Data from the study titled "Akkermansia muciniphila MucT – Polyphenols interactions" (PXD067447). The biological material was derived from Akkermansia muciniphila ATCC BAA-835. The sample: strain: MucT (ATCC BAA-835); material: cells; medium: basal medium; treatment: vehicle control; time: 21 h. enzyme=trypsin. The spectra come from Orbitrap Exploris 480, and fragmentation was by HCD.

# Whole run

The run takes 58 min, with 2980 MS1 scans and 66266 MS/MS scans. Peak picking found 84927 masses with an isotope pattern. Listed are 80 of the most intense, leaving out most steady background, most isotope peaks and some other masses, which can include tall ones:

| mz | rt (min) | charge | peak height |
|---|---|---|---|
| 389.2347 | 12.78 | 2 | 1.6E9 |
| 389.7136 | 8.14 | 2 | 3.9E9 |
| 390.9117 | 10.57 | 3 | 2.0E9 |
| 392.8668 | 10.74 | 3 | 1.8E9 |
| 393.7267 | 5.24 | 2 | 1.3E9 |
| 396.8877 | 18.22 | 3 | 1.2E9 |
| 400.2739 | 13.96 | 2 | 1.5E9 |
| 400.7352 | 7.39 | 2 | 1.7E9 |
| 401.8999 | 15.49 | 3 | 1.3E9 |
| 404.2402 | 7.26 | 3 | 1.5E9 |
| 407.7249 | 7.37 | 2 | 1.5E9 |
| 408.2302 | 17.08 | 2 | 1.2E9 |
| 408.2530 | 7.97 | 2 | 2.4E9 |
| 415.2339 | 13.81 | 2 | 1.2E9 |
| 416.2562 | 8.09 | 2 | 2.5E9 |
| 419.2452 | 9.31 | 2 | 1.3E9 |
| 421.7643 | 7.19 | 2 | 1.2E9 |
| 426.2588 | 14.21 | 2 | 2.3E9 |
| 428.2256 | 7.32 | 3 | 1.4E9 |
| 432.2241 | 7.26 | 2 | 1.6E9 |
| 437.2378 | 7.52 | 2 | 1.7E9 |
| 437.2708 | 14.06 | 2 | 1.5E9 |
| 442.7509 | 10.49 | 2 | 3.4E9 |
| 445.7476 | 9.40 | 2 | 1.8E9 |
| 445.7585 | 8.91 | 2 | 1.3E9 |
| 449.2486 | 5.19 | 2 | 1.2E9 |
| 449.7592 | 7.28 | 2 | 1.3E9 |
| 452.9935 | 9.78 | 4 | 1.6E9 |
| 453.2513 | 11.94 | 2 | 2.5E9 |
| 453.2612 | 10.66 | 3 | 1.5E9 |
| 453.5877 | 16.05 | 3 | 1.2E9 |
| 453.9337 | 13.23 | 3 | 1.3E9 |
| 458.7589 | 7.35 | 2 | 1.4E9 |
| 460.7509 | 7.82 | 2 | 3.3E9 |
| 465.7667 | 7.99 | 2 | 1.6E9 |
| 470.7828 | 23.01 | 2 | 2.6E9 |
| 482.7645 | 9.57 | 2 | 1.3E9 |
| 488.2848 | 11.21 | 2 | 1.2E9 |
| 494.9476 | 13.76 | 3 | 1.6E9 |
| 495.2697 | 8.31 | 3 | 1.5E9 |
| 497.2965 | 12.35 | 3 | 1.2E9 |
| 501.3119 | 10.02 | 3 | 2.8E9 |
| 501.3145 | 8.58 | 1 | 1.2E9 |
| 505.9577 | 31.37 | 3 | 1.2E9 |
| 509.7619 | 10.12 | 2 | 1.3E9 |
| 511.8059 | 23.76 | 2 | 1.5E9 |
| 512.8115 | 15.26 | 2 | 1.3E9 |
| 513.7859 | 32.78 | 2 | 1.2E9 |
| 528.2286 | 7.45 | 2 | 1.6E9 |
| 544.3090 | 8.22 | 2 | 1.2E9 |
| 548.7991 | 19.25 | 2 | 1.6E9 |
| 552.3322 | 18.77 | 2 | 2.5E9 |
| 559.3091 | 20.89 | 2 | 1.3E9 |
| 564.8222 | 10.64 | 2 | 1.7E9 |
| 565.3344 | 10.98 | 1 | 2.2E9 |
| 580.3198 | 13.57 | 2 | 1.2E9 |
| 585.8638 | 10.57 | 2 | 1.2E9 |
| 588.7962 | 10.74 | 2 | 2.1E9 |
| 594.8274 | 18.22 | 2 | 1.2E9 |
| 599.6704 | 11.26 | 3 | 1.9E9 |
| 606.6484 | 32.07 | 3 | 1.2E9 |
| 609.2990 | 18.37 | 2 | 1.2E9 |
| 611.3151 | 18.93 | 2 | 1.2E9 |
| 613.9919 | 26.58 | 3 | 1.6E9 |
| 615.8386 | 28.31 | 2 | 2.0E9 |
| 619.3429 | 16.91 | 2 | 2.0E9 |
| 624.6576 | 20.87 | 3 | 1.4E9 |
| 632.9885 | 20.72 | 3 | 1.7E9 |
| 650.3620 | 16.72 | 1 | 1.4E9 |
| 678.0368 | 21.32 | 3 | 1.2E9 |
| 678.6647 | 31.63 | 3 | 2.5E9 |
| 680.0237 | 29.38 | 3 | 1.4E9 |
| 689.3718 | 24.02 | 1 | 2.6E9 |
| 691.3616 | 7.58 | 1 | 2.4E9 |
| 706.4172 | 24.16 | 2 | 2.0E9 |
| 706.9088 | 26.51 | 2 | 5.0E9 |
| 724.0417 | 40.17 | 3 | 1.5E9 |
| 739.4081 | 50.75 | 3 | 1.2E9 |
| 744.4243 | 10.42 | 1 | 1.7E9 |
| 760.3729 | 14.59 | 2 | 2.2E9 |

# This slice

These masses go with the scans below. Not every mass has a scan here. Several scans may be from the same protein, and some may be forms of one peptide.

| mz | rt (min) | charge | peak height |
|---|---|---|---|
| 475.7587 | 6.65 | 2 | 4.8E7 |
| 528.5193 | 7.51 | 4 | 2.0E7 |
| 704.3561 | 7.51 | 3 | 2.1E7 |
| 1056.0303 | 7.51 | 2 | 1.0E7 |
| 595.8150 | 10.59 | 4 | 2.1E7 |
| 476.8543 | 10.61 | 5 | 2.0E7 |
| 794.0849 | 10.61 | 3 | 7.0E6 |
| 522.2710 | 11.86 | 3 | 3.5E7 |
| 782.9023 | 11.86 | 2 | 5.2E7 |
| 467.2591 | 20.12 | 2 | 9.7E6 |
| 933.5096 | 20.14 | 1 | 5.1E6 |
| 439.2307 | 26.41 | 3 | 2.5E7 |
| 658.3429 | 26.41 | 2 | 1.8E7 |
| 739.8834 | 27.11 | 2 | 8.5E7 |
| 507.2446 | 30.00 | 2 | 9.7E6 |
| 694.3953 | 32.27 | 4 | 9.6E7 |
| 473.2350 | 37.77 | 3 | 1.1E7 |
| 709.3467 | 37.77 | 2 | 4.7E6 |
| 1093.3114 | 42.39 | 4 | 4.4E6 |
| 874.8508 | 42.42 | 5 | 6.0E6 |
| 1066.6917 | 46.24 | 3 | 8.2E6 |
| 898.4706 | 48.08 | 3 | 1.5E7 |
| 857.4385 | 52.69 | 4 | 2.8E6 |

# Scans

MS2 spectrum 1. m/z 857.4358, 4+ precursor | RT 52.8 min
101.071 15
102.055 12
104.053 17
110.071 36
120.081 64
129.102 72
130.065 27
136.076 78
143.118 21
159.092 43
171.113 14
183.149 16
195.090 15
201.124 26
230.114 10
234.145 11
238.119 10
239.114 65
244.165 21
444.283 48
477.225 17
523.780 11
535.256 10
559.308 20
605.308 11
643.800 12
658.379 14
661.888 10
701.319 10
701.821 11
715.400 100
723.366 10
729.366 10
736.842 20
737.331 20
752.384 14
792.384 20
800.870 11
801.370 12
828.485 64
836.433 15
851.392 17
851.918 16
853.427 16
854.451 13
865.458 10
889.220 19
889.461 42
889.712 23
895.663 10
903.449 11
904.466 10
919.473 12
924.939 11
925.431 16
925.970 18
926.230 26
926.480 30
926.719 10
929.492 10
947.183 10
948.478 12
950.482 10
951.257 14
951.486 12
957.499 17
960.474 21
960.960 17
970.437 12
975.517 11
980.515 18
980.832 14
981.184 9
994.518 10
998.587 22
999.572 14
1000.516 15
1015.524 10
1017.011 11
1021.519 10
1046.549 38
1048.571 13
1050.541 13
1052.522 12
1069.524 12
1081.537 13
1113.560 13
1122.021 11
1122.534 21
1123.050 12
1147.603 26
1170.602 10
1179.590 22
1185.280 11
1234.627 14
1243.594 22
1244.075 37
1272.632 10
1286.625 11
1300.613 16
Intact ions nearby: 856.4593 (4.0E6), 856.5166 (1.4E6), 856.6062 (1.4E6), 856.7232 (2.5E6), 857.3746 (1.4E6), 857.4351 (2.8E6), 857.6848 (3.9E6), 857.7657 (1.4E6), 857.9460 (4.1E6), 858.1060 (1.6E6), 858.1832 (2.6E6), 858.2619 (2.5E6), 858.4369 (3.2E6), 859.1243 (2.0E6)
Sequence: FGSLEAMMKEFKAASQGVEGSGWGILGVDPISK [probable]
Fragment matches: 234.145 (y2) | 444.283 (y4) | 559.308 (y5) | 658.379 (y6) | 715.400 (y7) | 828.485 (y8) | 998.587 (y10) | 1122.021 (b22^2) | 129.102 (y1-H2O) | 230.114 (internal AAS) | 101.071 (imm(Q)) | 102.055 (imm(E)) | 104.053 (imm(M)) | 120.081 (imm(F)) | 159.092 (imm(W))

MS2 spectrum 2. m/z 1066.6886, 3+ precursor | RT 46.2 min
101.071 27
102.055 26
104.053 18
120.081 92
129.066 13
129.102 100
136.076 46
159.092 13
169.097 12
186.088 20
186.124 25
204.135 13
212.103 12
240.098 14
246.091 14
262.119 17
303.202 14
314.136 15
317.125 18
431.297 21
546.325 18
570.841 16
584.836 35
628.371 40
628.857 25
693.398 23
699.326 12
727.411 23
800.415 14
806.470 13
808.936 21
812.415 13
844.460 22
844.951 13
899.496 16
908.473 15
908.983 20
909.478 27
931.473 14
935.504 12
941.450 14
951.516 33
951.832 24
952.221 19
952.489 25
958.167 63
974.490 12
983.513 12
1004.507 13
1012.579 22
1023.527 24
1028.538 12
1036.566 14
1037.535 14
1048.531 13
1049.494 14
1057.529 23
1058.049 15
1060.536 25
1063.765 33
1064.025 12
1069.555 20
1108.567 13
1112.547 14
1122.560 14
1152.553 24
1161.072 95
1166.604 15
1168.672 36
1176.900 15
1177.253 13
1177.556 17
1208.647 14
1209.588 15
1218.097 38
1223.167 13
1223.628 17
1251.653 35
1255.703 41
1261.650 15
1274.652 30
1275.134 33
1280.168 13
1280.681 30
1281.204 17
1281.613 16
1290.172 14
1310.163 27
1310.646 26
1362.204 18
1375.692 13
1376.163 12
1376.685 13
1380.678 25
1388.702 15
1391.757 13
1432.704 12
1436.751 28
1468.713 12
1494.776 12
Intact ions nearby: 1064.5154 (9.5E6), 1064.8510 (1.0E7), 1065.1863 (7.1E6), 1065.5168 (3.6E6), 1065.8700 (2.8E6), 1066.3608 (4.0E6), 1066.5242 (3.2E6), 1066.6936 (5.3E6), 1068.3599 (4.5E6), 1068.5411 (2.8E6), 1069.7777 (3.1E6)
Sequence: no confident match

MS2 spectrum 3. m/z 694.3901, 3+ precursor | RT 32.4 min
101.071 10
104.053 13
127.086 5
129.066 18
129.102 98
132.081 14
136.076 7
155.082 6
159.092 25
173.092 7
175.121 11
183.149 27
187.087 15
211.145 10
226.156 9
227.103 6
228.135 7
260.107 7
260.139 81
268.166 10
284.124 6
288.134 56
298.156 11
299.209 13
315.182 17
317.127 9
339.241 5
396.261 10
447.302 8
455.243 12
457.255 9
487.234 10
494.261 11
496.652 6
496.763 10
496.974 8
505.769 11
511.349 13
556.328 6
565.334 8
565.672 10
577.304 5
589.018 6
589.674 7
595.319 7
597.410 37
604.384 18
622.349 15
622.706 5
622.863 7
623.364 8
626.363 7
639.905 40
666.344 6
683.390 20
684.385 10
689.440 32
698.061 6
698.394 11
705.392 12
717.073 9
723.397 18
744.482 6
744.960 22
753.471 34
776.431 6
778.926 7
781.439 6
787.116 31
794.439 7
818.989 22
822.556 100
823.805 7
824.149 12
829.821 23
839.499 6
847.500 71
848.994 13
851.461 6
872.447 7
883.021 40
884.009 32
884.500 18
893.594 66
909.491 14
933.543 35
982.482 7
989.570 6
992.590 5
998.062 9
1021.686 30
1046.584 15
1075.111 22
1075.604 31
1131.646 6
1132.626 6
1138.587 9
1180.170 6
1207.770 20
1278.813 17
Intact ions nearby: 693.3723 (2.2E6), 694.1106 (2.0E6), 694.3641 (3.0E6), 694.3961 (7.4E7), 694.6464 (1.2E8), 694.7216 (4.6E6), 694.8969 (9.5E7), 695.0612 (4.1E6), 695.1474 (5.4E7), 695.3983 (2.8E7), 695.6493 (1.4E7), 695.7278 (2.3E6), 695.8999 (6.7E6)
Sequence: no peptide assigned
Seems to contain ions of: TWKPLGPETAGMQVAWKAPKPVLLR [z=4] - 175.121 (y1) | 288.134 (b2) | 597.410 (y5) | 626.363 (b5) | 683.390 (b6) | 822.556 (y7) | 893.594 (y8) | 1021.686 (y9) | 1138.587 (b11) | 1207.770 (y10) | 1278.813 (y11)

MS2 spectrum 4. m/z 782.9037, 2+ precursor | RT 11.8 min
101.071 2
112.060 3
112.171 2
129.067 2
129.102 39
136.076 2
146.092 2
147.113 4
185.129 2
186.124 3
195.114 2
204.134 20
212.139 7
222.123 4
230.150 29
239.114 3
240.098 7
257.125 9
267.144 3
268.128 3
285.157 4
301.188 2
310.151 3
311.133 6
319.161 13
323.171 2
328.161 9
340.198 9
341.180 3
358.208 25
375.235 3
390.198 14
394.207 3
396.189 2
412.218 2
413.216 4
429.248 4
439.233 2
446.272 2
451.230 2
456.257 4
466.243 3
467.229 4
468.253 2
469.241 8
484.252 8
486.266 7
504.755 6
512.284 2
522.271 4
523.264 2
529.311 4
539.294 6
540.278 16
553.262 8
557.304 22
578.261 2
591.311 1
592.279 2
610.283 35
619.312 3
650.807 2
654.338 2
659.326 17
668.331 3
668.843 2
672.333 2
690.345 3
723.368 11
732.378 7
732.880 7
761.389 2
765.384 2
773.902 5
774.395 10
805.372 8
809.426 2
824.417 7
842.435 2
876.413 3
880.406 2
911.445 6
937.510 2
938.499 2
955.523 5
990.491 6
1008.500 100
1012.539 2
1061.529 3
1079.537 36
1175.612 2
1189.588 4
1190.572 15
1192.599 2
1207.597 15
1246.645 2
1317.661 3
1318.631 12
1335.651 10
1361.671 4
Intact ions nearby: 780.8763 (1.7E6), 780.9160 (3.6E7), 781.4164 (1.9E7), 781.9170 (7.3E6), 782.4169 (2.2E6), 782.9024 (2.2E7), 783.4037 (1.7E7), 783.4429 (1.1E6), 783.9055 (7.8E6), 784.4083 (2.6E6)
Sequence: TKQQAPSTIGYADGK [secure]
Fragment matches: 147.113 (y1) | 204.134 (y2) | 319.161 (y3) | 390.198 (y4) | 553.262 (y5) | 610.283 (y6) | 723.368 (y7) | 824.417 (y8) | 911.445 (y9) | 1008.500 (y10) | 504.755 (y10^2) | 1079.537 (y11) | 540.278 (y11^2) | 1207.597 (y12) | 1335.651 (y13) | 668.331 (y13^2) | 732.378 (y14^2) | 230.150 (b2) | 358.208 (b3) | 486.266 (b4) | 557.304 (b5) | 842.435 (b8) | 955.523 (b9) | 1012.539 (b10) | 1175.612 (b11) | 1246.645 (b12) | 1361.671 (b13) | 129.102 (y1-H2O) | 186.124 (y2-H2O) | 990.491 (y10-H2O) | 1061.529 (y11-H2O) | 1189.588 (y12-H2O) | 1190.572 (y12-NH3) | 1318.631 (y13-NH3) | 659.326 (y13-H2O^2) | 212.139 (b2-H2O) | 340.198 (b3-H2O) | 341.180 (b3-NH3) | 468.253 (b4-H2O) | 469.241 (b4-NH3) | 539.294 (b5-H2O) | 937.510 (b9-H2O) | 938.499 (b9-NH3) | 672.333 (b13-H2O^2) | 529.311 (a5) | 773.902 (precursor-H2O^2) | 774.395 (precursor-NH3^2) | 257.125 (internal QQ) | 328.161 (internal QQA) | 456.257 (internal KQQA) | 619.312 (internal PSTIGY) | 101.071 (imm(Q)) | 136.076 (imm(Y)) | 732.880 (y14^2 M+1)

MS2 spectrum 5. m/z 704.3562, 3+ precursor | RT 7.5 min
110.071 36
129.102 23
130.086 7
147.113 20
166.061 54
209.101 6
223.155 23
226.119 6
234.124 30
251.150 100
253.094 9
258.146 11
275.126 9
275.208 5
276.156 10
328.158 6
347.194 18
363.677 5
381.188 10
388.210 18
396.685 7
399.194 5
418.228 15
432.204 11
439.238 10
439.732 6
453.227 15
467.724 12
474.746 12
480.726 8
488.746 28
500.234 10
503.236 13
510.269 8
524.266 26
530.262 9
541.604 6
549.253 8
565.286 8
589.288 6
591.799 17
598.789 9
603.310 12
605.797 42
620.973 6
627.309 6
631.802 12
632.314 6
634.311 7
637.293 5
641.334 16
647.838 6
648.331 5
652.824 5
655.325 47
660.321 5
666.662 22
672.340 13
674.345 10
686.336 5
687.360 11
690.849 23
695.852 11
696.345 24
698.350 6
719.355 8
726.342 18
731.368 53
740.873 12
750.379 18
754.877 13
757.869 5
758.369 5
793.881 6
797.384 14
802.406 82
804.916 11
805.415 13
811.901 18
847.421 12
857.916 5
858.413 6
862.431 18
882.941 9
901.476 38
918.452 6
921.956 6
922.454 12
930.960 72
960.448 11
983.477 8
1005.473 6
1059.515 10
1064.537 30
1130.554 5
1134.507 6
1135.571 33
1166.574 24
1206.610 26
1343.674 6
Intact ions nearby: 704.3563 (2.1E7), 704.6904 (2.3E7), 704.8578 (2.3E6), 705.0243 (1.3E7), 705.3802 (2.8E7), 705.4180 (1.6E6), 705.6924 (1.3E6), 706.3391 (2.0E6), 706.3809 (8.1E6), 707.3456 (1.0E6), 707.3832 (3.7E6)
Sequence: IHHDKHHAAYVAGANAAAEK [secure]
Fragment matches: 147.113 (y1) | 276.156 (y2) | 347.194 (y3) | 418.228 (y4) | 603.310 (y6) | 674.345 (y7) | 731.368 (y8) | 802.406 (y9) | 901.476 (y10) | 1064.537 (y11) | 1135.571 (y12) | 1206.610 (y13) | 1343.674 (y14) | 672.340 (y14^2) | 740.873 (y15^2) | 804.916 (y16^2) | 862.431 (y17^2) | 930.960 (y18^2) | 620.973 (y18^3) | 666.662 (y19^3) | 251.150 (b2) | 388.210 (b3) | 503.236 (b4) | 453.227 (b7^2) | 488.746 (b8^2) | 524.266 (b9^2) | 605.797 (b10^2) | 655.325 (b11^2) | 690.849 (b12^2) | 719.355 (b13^2) | 754.877 (b14^2) | 811.901 (b15^2) | 847.421 (b16^2) | 882.941 (b17^2) | 918.452 (b18^2) | 129.102 (y1-H2O) | 130.086 (y1-NH3) | 258.146 (y2-H2O) | 921.956 (y18-H2O^2) | 922.454 (y18-NH3^2) | 750.379 (b6-H2O) | 223.155 (a2) | 698.350 (precursor-H2O^3) | 209.101 (internal HA) | 253.094 (internal HD) | 275.126 (internal HH) | 381.188 (internal HDK) | 110.071 (imm(H)) | 805.415 (y16^2 M+1)

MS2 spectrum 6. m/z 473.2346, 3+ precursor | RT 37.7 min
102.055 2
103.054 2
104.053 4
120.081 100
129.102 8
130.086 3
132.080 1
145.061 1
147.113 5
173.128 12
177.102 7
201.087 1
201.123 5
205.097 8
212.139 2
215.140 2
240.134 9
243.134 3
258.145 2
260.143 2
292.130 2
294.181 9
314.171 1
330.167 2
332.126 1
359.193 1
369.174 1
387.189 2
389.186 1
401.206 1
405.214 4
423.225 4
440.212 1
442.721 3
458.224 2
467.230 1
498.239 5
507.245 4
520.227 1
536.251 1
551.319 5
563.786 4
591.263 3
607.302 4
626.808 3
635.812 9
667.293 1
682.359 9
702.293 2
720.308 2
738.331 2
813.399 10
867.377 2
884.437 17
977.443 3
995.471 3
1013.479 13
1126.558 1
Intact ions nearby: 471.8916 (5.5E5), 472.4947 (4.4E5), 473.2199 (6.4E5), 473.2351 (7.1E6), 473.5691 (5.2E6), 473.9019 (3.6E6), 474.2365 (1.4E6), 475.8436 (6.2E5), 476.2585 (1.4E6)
Sequence: FGSLEAMMKEFK [secure]
Fragment matches: 147.113 (y1) | 294.181 (y2) | 423.225 (y3) | 551.319 (y4) | 682.359 (y5) | 813.399 (y6) | 884.437 (y7) | 442.721 (y7^2) | 1013.479 (y8) | 507.245 (y8^2) | 1126.558 (y9) | 563.786 (y9^2) | 607.302 (y10^2) | 635.812 (y11^2) | 205.097 (b2) | 292.130 (b3) | 405.214 (b4) | 867.377 (b8) | 995.471 (b9) | 498.239 (b9^2) | 129.102 (y1-H2O) | 130.086 (y1-NH3) | 626.808 (y11-H2O^2) | 177.102 (a2) | 467.230 (precursor-H2O^3) | 145.061 (internal GS) | 173.128 (internal SL-CO) | 201.087 (internal EA) | 201.123 (internal SL) | 215.140 (internal LE-CO) | 240.134 (internal KE-H2O) | 243.134 (internal LE) | 258.145 (internal KE) | 260.143 (internal MK) | 314.171 (internal LEA) | 330.167 (internal SLE) | 332.126 (internal EAM) | 387.189 (internal GSLE) | 389.186 (internal MKE) | 401.206 (internal SLEA) | 520.227 (internal MMKE) | 536.251 (internal MKEF) | 102.055 (imm(E)) | 104.053 (imm(M)) | 120.081 (imm(F))

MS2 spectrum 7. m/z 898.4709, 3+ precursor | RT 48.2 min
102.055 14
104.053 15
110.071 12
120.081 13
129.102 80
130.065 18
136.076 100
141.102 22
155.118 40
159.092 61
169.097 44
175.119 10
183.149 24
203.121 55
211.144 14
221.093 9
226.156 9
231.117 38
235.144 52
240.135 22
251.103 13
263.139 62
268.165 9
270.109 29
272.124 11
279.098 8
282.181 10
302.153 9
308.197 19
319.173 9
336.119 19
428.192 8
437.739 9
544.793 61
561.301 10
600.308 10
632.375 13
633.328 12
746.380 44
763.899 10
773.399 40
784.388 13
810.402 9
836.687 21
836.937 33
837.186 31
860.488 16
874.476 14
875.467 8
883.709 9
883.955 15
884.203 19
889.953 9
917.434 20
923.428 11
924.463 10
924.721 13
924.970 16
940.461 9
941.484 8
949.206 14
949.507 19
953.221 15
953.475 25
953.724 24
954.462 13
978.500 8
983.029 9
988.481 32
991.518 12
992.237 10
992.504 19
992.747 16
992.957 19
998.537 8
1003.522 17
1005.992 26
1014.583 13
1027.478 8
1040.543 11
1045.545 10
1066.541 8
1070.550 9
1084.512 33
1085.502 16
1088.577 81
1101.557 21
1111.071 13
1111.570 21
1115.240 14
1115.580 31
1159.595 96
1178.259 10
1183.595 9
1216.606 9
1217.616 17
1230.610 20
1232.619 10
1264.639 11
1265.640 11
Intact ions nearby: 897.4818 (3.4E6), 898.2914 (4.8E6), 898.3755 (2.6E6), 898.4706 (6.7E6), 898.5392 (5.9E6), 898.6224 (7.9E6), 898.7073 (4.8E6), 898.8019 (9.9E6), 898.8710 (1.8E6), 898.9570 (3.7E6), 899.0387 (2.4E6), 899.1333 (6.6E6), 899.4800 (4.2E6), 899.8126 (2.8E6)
Sequence: YVLPPLPYAYDALEPMLDEKTVR [secure]
Fragment matches: 175.119 (y1) | 632.375 (y5) | 860.488 (y7) | 991.518 (y8) | 1088.577 (y9) | 544.793 (y9^2) | 1217.616 (y10) | 1005.992 (y17^2) | 1111.071 (y19^2) | 1159.595 (y20^2) | 773.399 (y20^3) | 263.139 (b2) | 1014.583 (b9) | 1070.550 (y9-H2O) | 600.308 (y10-H2O^2) | 235.144 (a2) | 308.197 (internal LPP) | 102.055 (imm(E)) | 104.053 (imm(M)) | 136.076 (imm(Y)) | 1111.570 (y19^2 M+1)

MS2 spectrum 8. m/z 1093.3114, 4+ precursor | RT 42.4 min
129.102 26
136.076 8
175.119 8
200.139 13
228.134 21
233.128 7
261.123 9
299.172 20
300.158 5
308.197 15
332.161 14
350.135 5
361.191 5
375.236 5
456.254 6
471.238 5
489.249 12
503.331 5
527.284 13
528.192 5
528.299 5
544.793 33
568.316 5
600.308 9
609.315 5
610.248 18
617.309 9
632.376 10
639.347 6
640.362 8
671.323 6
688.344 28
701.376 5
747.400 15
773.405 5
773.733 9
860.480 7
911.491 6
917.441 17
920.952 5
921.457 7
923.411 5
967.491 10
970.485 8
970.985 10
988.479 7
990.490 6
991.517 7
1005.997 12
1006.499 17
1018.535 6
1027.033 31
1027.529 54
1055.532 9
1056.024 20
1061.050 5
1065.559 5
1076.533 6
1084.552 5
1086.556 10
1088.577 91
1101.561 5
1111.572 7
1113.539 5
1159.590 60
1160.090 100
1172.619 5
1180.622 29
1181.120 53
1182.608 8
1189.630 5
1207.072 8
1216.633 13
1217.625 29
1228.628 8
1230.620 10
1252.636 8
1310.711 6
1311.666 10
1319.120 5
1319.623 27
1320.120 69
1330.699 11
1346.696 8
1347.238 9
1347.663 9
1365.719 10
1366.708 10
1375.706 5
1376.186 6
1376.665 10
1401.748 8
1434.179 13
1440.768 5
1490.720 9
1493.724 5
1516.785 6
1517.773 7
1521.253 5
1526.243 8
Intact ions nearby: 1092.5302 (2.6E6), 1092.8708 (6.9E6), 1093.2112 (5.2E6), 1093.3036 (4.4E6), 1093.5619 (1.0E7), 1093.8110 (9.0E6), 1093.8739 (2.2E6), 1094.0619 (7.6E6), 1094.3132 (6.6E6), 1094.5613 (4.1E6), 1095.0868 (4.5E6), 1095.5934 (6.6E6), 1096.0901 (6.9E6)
Relative to scan 7, this peptide measures about 1676.83 Da heavier. Shared peaks include scan 7's y7, y8, y9, y9^2, y10, y17^2, y20^2 and y20^3.
Sequence: MTKQQAPSTIGYADGKYVLPPLPYAYDALEPMLDEKTVR [secure]
Fragment matches: 175.119 (y1) | 375.236 (y3) | 503.331 (y4) | 632.376 (y5) | 747.400 (y6) | 860.480 (y7) | 991.517 (y8) | 1088.577 (y9) | 544.793 (y9^2) | 1217.625 (y10) | 609.315 (y10^2) | 1330.699 (y11) | 1401.748 (y12) | 701.376 (y12^2) | 1516.785 (y13) | 1005.997 (y17^2) | 1159.590 (y20^2) | 773.405 (y20^3) | 361.191 (b3) | 489.249 (b4) | 617.309 (b5) | 688.344 (b6) | 1086.556 (b10) | 920.952 (b17^2) | 970.485 (b18^2) | 1027.033 (b19^2) | 1180.622 (b22^2) | 990.490 (b27^3) | 600.308 (y10-H2O^2) | 471.238 (b4-H2O) | 671.323 (b6-NH3) | 300.158 (internal DAL) | 308.197 (internal LPP) | 332.161 (internal PYA) | 350.135 (internal YAD) | 456.254 (internal KQQA) | 568.316 (internal PPLPY) | 610.248 (internal PYAYD) | 639.347 (internal PPLPYA) | 136.076 (imm(Y)) | 773.733 (y20^3 M+1) | 921.457 (b17^2 M+1) | 970.985 (b18^2 M+1) | 1006.499 (y17^2 M+1) | 1027.529 (b19^2 M+1) | 1160.090 (y20^2 M+1) | 1181.120 (b22^2 M+1)

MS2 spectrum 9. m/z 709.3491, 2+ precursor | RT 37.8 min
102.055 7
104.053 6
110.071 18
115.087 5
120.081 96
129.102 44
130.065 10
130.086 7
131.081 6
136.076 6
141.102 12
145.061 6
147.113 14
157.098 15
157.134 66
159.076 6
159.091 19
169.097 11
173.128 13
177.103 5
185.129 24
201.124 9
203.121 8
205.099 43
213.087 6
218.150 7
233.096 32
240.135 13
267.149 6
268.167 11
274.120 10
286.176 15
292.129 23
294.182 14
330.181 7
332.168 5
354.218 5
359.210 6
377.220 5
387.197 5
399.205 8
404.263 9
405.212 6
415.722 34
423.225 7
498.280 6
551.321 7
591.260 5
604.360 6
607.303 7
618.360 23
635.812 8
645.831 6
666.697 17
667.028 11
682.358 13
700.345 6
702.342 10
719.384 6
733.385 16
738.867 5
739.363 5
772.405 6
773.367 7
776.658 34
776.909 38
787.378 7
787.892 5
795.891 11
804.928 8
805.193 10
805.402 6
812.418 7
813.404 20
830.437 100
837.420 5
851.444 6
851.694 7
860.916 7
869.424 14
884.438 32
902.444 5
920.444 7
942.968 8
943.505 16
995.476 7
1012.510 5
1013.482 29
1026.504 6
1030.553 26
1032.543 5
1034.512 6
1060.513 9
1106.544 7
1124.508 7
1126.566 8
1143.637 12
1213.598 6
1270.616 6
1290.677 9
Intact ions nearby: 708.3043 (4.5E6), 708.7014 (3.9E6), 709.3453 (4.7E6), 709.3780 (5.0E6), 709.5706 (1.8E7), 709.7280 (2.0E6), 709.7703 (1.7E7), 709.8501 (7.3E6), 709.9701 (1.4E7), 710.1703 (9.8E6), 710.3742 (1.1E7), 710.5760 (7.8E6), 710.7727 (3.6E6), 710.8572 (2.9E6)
Same neutral mass as scan 6, at another charge and at about the same time. The peaks in common include that scan's y4, y5, y6, y7, y8, y9, y10^2 and y11^2.
Sequence: FGSLEAMMKEFK [secure]
Fragment matches: 147.113 (y1) | 294.182 (y2) | 423.225 (y3) | 551.321 (y4) | 682.358 (y5) | 813.404 (y6) | 884.438 (y7) | 1013.482 (y8) | 1126.566 (y9) | 1213.598 (y10) | 607.303 (y10^2) | 1270.616 (y11) | 635.812 (y11^2) | 205.099 (b2) | 292.129 (b3) | 405.212 (b4) | 995.476 (b9) | 1124.508 (b10) | 129.102 (y1-H2O) | 130.086 (y1-NH3) | 274.120 (b3-H2O) | 177.103 (a2) | 377.220 (a4) | 700.345 (precursor-H2O^2) | 102.055 (imm(E)) | 104.053 (imm(M)) | 120.081 (imm(F))

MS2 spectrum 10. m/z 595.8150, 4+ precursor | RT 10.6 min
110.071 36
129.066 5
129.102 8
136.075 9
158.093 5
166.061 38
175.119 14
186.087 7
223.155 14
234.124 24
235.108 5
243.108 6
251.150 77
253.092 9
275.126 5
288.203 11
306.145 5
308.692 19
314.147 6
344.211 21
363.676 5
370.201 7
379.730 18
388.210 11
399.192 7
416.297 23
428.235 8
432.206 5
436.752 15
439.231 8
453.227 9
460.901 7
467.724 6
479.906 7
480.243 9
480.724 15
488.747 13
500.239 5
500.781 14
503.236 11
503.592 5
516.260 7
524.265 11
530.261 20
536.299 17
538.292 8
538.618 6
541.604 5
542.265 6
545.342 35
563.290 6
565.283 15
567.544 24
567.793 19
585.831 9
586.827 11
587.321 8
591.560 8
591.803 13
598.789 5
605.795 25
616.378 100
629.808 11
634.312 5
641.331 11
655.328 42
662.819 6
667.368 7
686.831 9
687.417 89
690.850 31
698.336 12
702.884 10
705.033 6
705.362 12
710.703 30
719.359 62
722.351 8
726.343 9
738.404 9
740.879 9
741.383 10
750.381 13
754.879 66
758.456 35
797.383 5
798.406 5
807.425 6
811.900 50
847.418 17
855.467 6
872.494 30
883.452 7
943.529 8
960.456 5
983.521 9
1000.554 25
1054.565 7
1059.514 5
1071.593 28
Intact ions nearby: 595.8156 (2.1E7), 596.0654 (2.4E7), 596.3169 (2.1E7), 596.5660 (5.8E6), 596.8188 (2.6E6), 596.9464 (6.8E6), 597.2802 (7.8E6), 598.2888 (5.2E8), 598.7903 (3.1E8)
Relative to scan 5, the neutral mass is about 269.18 Da heavier. The peaks in common include scan 5's b9^2, b10^2, b11^2, b12^2, b13^2, b14^2, b15^2 and b16^2. Moved by the same mass: that scan's y1 to 416.297 (y3 here), y2 to 545.342 (y4 here), y3 to 616.378 (y5 here), y4 to 687.417 (y6 here), y6 to 872.494 (y8 here).
Sequence: IHHDKHHAAYVAGANAAAEKLR [secure]
Fragment matches: 175.119 (y1) | 288.203 (y2) | 416.297 (y3) | 545.342 (y4) | 616.378 (y5) | 308.692 (y5^2) | 687.417 (y6) | 344.211 (y6^2) | 758.456 (y7) | 379.730 (y7^2) | 872.494 (y8) | 436.752 (y8^2) | 943.529 (y9) | 1000.554 (y10) | 500.781 (y10^2) | 1071.593 (y11) | 536.299 (y11^2) | 585.831 (y12^2) | 667.368 (y13^2) | 702.884 (y14^2) | 738.404 (y15^2) | 538.292 (y16^3) | 710.703 (y20^3) | 567.544 (y21^4) | 251.150 (b2) | 388.210 (b3) | 503.236 (b4) | 453.227 (b7^2) | 488.747 (b8^2) | 524.265 (b9^2) | 605.795 (b10^2) | 655.328 (b11^2) | 690.850 (b12^2) | 460.901 (b12^3) | 719.359 (b13^2) | 479.906 (b13^3) | 754.879 (b14^2) | 503.592 (b14^3) | 811.900 (b15^2) | 541.604 (b15^3) | 847.418 (b16^2) | 565.283 (b16^3) | 158.093 (y1-NH3) | 855.467 (y8-NH3) | 428.235 (y8-NH3^2) | 983.521 (y10-NH3) | 1054.565 (y11-NH3) | 370.201 (b3-H2O) | 750.381 (b6-H2O) | 223.155 (a2) | 591.560 (precursor-NH3^4) | 129.066 (internal AG) | 186.087 (internal AN) | 235.108 (internal AY) | 243.108 (internal GAN) | 253.092 (internal HD) | 275.126 (internal HH) | 306.145 (internal AAY) | 314.147 (internal AGAN) | 110.071 (imm(H)) | 136.075 (imm(Y)) | 480.243 (b13^3 M+1) | 567.793 (y21^4 M+1)

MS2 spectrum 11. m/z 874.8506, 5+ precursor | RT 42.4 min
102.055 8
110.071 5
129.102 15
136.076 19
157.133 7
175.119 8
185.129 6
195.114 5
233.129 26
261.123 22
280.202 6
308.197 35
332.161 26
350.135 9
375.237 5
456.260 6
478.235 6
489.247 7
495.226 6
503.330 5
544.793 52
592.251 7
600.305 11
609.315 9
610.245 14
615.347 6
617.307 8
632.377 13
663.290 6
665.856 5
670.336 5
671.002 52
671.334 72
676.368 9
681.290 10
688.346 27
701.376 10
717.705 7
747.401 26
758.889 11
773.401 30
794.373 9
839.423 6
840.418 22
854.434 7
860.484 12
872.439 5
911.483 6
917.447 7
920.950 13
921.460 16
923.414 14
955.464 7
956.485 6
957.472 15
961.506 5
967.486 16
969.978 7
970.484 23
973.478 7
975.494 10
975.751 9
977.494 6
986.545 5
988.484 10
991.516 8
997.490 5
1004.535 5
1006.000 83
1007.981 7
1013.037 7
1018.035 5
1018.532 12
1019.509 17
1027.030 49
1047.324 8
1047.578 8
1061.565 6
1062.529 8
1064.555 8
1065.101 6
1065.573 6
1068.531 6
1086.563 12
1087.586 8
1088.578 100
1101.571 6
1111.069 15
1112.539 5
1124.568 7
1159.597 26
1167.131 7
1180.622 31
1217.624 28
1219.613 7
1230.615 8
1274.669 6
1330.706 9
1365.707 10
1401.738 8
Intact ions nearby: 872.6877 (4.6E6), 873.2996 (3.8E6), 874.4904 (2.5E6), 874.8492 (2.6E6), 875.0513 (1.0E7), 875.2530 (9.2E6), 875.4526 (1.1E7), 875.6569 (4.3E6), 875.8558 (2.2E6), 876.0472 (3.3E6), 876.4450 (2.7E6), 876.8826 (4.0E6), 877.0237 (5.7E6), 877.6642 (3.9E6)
Same neutral mass as scan 8, in a different charge state and at about the same time. Shared peaks include that scan's y10, y10^2, y11, y12, y12^2, y17^2, y20^2 and y20^3.
Sequence: MTKQQAPSTIGYADGKYVLPPLPYAYDALEPMLDEKTVR [secure]
Fragment matches: 175.119 (y1) | 375.237 (y3) | 503.330 (y4) | 632.377 (y5) | 747.401 (y6) | 860.484 (y7) | 991.516 (y8) | 1088.578 (y9) | 544.793 (y9^2) | 1217.624 (y10) | 609.315 (y10^2) | 1330.706 (y11) | 665.856 (y11^2) | 1401.738 (y12) | 701.376 (y12^2) | 758.889 (y13^2) | 840.418 (y14^2) | 957.472 (y16^2) | 1006.000 (y17^2) | 671.002 (y17^3) | 1062.529 (y18^2) | 1111.069 (y19^2) | 1159.597 (y20^2) | 773.401 (y20^3) | 489.247 (b4) | 617.307 (b5) | 688.346 (b6) | 872.439 (b8) | 973.478 (b9) | 1086.563 (b10) | 839.423 (b16^2) | 920.950 (b17^2) | 970.484 (b18^2) | 1027.030 (b19^2) | 1180.622 (b22^2) | 615.347 (y5-NH3) | 600.305 (y10-H2O^2) | 997.490 (y17-NH3^2) | 670.336 (b6-H2O) | 955.464 (b9-H2O) | 478.235 (b9-H2O^2) | 157.133 (internal AL-CO) | 185.129 (internal AL) | 195.114 (internal PP) | 233.129 (internal PY-CO) | 261.123 (internal PY) | 308.197 (internal LPP) | 332.161 (internal PYA) | 350.135 (internal YAD) | 456.260 (internal KQQA) | 495.226 (internal PYAY) | 681.290 (internal PYAYDA) | 102.055 (imm(E)) | 136.076 (imm(Y)) | 671.334 (y17^3 M+1) | 921.460 (b17^2 M+1)

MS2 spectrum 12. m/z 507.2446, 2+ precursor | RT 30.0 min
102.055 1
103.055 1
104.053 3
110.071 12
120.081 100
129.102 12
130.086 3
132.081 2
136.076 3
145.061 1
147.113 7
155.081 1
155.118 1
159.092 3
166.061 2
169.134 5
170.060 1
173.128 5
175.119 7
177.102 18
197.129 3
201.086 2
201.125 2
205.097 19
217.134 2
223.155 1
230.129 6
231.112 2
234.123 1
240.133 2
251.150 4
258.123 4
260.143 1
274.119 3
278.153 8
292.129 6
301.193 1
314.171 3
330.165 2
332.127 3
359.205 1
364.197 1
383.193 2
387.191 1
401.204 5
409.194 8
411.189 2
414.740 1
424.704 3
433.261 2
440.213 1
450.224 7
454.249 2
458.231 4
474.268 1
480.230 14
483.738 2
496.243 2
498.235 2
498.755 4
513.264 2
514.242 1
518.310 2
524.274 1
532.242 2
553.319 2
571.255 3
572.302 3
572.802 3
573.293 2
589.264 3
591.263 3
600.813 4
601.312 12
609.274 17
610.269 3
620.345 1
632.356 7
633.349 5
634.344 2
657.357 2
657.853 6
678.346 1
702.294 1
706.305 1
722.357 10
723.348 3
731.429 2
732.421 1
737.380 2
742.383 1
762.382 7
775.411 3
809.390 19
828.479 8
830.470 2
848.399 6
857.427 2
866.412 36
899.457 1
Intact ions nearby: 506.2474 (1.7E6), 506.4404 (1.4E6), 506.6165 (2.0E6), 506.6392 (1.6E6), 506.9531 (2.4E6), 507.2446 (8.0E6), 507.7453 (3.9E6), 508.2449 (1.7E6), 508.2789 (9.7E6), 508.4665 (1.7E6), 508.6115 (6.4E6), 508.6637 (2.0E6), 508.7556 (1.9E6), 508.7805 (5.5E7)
Relative to scan 6, the neutral mass is about 404.21 Da lighter. The peaks in common include scan 6's b2, b3 and y1. Moved by the same mass: scan 6's y5 to 278.153 (y2 here), y6 to 409.194 (y3 here), y7 to 480.230 (y4 here), y8 to 609.274 (y5 here), y9 to 722.357 (y6 here).
Sequence: FGSLEAMMK [secure]
Fragment matches: 147.113 (y1) | 278.153 (y2) | 409.194 (y3) | 480.230 (y4) | 609.274 (y5) | 722.357 (y6) | 809.390 (y7) | 866.412 (y8) | 205.097 (b2) | 292.129 (b3) | 129.102 (y1-H2O) | 130.086 (y1-NH3) | 260.143 (y2-H2O) | 591.263 (y5-H2O) | 848.399 (y8-H2O) | 424.704 (y8-H2O^2) | 274.119 (b3-H2O) | 177.102 (a2) | 498.235 (precursor-H2O^2) | 145.061 (internal GS) | 173.128 (internal SL-CO) | 201.086 (internal EA) | 201.125 (internal SL) | 314.171 (internal LEA) | 330.165 (internal SLE) | 332.127 (internal EAM) | 387.191 (internal GSLE) | 401.204 (internal SLEA) | 102.055 (imm(E)) | 104.053 (imm(M)) | 120.081 (imm(F))

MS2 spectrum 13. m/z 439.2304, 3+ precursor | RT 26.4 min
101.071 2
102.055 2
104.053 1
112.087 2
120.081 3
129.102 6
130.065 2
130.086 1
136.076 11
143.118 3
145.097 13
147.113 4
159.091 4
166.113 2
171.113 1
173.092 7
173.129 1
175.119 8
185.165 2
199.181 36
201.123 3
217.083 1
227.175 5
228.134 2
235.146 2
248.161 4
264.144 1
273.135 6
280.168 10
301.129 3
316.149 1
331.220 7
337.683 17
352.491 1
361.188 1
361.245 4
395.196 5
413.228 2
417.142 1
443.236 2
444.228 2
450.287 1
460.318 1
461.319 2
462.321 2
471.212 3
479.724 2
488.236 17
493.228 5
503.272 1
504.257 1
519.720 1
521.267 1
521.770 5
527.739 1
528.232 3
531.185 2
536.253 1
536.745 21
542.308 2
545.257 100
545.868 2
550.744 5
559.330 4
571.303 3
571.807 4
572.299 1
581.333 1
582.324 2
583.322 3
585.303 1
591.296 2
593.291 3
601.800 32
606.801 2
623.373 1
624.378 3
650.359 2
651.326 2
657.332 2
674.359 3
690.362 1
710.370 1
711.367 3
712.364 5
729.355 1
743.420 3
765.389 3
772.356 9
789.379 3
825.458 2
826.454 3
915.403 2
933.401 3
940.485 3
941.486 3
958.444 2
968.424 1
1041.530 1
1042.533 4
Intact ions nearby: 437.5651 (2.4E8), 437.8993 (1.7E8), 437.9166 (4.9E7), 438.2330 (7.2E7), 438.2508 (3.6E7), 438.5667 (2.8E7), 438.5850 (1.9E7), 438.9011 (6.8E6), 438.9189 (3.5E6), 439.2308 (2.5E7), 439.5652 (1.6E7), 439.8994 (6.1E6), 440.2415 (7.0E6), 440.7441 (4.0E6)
Sequence: LINWDDVERR [secure]
Fragment matches: 175.119 (y1) | 331.220 (y2) | 166.113 (y2^2) | 559.330 (y4) | 280.168 (y4^2) | 674.359 (y5) | 337.683 (y5^2) | 789.379 (y6) | 395.196 (y6^2) | 488.236 (y7^2) | 545.257 (y8^2) | 601.800 (y9^2) | 227.175 (b2) | 443.236 (y3-NH3) | 542.308 (y4-NH3) | 657.332 (y5-NH3) | 772.356 (y6-NH3) | 958.444 (y7-NH3) | 479.724 (y7-NH3^2) | 536.253 (y8-H2O^2) | 536.745 (y8-NH3^2) | 593.291 (y9-NH3^2) | 199.181 (a2) | 228.134 (internal IN) | 273.135 (internal NW-CO) | 301.129 (internal NW) | 417.142 (internal WDD) | 531.185 (internal NWDD) | 102.055 (imm(E)) | 112.087 (imm(R-NH3)) | 159.091 (imm(W))

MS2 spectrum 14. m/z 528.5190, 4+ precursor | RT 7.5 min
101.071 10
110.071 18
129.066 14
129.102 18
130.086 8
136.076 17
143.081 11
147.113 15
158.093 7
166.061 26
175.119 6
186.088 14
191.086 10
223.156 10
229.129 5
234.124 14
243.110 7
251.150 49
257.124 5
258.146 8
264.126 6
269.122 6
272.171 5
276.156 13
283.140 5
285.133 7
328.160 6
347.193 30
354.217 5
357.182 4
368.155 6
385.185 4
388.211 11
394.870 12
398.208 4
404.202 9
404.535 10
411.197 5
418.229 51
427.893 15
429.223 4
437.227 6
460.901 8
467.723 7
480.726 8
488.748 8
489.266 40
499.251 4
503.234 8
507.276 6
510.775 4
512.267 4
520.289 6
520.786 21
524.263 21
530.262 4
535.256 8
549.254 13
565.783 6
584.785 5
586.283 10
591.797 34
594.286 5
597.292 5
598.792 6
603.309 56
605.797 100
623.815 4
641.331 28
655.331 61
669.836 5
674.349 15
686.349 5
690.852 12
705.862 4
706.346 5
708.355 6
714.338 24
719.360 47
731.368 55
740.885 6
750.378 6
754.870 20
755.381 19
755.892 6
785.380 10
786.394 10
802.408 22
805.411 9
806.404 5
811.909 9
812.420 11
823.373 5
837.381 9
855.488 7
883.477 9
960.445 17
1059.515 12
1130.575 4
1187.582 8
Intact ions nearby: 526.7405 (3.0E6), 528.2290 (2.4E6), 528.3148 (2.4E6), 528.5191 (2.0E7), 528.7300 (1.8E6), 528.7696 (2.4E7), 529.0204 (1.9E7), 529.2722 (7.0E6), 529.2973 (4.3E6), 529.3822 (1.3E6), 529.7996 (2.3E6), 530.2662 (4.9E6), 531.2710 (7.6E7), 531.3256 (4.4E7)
The same neutral mass as scan 5, at another charge and at about the same time. The peaks in common include scan 5's y1, y2, y3, y4, y6, y7, y8 and y9.
Sequence: IHHDKHHAAYVAGANAAAEK [secure]
Fragment matches: 147.113 (y1) | 276.156 (y2) | 347.193 (y3) | 418.229 (y4) | 489.266 (y5) | 603.309 (y6) | 674.349 (y7) | 731.368 (y8) | 802.408 (y9) | 251.150 (b2) | 388.211 (b3) | 503.234 (b4) | 488.748 (b8^2) | 524.263 (b9^2) | 605.797 (b10^2) | 404.202 (b10^3) | 655.331 (b11^2) | 437.227 (b11^3) | 690.852 (b12^2) | 460.901 (b12^3) | 719.360 (b13^2) | 754.870 (b14^2) | 811.909 (b15^2) | 129.102 (y1-H2O) | 130.086 (y1-NH3) | 258.146 (y2-H2O) | 586.283 (y6-NH3) | 714.338 (y8-NH3) | 357.182 (y8-H2O^2) | 785.380 (y9-NH3) | 750.378 (b6-H2O) | 597.292 (b10-NH3^2) | 223.156 (a2) | 101.071 (internal AG-CO) | 129.066 (internal AG) | 143.081 (internal AA) | 158.093 (internal AN-CO) | 186.088 (internal AN) | 243.110 (internal GAN) | 257.124 (internal ANA) | 328.160 (internal ANAA) | 110.071 (imm(H)) | 136.076 (imm(Y)) | 404.535 (b10^3 M+1)

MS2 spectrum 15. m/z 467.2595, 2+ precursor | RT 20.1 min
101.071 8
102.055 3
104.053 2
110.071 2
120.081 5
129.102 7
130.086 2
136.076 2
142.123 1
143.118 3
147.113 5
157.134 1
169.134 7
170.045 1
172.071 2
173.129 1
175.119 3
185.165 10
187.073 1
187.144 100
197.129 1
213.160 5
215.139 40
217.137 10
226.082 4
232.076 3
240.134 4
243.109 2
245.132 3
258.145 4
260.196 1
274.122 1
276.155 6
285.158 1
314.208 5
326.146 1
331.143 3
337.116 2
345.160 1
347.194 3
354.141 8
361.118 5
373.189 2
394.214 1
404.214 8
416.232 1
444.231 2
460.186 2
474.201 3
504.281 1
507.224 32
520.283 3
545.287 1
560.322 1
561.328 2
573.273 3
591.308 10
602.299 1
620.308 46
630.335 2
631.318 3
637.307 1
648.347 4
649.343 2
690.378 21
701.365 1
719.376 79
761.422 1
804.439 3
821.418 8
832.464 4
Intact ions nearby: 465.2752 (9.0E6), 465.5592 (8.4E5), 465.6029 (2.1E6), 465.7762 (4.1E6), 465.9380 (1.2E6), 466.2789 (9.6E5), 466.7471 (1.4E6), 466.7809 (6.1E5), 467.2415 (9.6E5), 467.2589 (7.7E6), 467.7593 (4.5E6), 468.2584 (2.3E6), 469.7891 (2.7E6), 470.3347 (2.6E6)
Sequence: TLVICGAEK [secure]
Fragment matches: 147.113 (y1) | 276.155 (y2) | 347.194 (y3) | 404.214 (y4) | 507.224 (y5) | 620.308 (y6) | 719.376 (y7) | 832.464 (y8) | 215.139 (b2) | 314.208 (b3) | 129.102 (y1-H2O) | 130.086 (y1-NH3) | 258.145 (y2-H2O) | 602.299 (y6-H2O) | 701.365 (y7-H2O) | 197.129 (b2-H2O) | 187.144 (a2) | 185.165 (internal LV-CO) | 213.160 (internal LV) | 232.076 (internal CGA) | 274.122 (internal ICG) | 345.160 (internal ICGA) | 361.118 (internal CGAE) | 373.189 (internal VICG) | 102.055 (imm(E))

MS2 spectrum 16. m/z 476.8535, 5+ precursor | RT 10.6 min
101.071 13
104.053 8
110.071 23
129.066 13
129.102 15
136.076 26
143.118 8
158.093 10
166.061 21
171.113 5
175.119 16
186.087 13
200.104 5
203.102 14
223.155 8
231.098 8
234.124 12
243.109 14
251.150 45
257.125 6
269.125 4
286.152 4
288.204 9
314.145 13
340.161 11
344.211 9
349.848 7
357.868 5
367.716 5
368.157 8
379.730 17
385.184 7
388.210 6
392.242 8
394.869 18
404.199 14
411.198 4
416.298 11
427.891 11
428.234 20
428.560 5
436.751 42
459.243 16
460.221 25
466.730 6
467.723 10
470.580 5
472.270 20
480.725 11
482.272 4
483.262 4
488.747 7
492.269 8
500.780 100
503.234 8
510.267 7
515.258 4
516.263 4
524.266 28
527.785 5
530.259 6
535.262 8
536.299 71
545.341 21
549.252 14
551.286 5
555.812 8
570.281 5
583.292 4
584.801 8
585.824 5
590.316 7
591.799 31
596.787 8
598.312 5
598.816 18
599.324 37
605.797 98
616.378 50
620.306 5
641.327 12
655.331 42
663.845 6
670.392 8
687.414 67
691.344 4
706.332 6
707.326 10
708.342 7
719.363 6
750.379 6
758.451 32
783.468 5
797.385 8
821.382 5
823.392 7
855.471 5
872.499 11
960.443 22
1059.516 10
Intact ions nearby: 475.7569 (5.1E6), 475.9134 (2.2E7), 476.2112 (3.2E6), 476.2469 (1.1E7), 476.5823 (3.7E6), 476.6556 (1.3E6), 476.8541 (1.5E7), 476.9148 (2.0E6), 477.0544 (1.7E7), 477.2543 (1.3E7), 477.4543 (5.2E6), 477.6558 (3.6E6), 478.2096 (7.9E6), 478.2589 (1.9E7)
The same neutral mass as scan 10, in a different charge state and at about the same time. Shared peaks include scan 10's y6, y6^2, y7, y7^2, y8, y8^2, y10^2 and y11^2.
Sequence: IHHDKHHAAYVAGANAAAEKLR [secure]
Fragment matches: 175.119 (y1) | 288.204 (y2) | 416.298 (y3) | 545.341 (y4) | 616.378 (y5) | 687.414 (y6) | 344.211 (y6^2) | 758.451 (y7) | 379.730 (y7^2) | 872.499 (y8) | 436.751 (y8^2) | 472.270 (y9^2) | 500.780 (y10^2) | 536.299 (y11^2) | 357.868 (y11^3) | 251.150 (b2) | 388.210 (b3) | 503.234 (b4) | 488.747 (b8^2) | 524.266 (b9^2) | 349.848 (b9^3) | 605.797 (b10^2) | 404.199 (b10^3) | 655.331 (b11^2) | 719.363 (b13^2) | 158.093 (y1-NH3) | 670.392 (y6-NH3) | 855.471 (y8-NH3) | 428.234 (y8-NH3^2) | 492.269 (y10-NH3^2) | 527.785 (y11-NH3^2) | 750.379 (b6-H2O) | 515.258 (b9-H2O^2) | 596.787 (b10-H2O^2) | 223.155 (a2) | 101.071 (internal AG-CO) | 129.066 (internal AG) | 143.118 (internal VA-CO) | 171.113 (internal VA) | 186.087 (internal AN) | 200.104 (internal AGA) | 243.109 (internal GAN) | 257.125 (internal ANA) | 314.145 (internal AGAN) | 110.071 (imm(H)) | 136.076 (imm(Y))

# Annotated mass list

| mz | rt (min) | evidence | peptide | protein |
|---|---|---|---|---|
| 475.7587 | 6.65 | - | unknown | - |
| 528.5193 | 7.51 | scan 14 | IHHDKHHAAYVAGANAAAEK | Superoxide dismutase (B2ULM5) |
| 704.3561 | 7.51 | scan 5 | IHHDKHHAAYVAGANAAAEK | Superoxide dismutase (B2ULM5) |
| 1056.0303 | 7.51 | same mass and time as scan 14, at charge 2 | IHHDKHHAAYVAGANAAAEK | Superoxide dismutase (B2ULM5) |
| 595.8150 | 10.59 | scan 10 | IHHDKHHAAYVAGANAAAEKLR | Superoxide dismutase (B2ULM5) |
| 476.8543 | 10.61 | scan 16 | IHHDKHHAAYVAGANAAAEKLR | Superoxide dismutase (B2ULM5) |
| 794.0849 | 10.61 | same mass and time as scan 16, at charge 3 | IHHDKHHAAYVAGANAAAEKLR | Superoxide dismutase (B2ULM5) |
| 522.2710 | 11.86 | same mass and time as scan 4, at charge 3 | TKQQAPSTIGYADGK | Superoxide dismutase (B2ULM5) |
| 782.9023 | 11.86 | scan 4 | TKQQAPSTIGYADGK | Superoxide dismutase (B2ULM5) |
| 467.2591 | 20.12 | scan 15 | TLVICGAEK | Superoxide dismutase (B2ULM5) |
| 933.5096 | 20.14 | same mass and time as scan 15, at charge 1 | TLVICGAEK | Superoxide dismutase (B2ULM5) |
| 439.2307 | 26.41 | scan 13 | LINWDDVERR | Superoxide dismutase (B2ULM5) |
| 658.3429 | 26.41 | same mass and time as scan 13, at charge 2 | LINWDDVERR | Superoxide dismutase (B2ULM5) |
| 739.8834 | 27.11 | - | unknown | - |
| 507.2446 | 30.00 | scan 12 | FGSLEAMMK | Superoxide dismutase (B2ULM5) |
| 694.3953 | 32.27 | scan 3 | unknown | - |
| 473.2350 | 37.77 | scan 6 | FGSLEAMMKEFK | Superoxide dismutase (B2ULM5) |
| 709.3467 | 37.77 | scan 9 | FGSLEAMMKEFK | Superoxide dismutase (B2ULM5) |
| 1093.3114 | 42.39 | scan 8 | MTKQQAPSTIGYADGKYVLPPLPYAYDALEPMLDEKTVR | Superoxide dismutase (B2ULM5) |
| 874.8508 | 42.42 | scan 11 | MTKQQAPSTIGYADGKYVLPPLPYAYDALEPMLDEKTVR | Superoxide dismutase (B2ULM5) |
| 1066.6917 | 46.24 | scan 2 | unknown | - |
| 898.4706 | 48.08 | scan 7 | YVLPPLPYAYDALEPMLDEKTVR | Superoxide dismutase (B2ULM5) |
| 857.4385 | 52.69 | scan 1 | FGSLEAMMKEFKAASQGVEGSGWGILGVDPISK | Superoxide dismutase (B2ULM5) |

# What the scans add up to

- Scans 1, 4, 5, 6, 7, 8, 9, 10, 11, 12, 13, 14, 15 and 16: 10 peptides of Superoxide dismutase (Amuc_1592, B2ULM5). These scans cover residues 1-61, 117-158 and 198-207 of its 214 residues.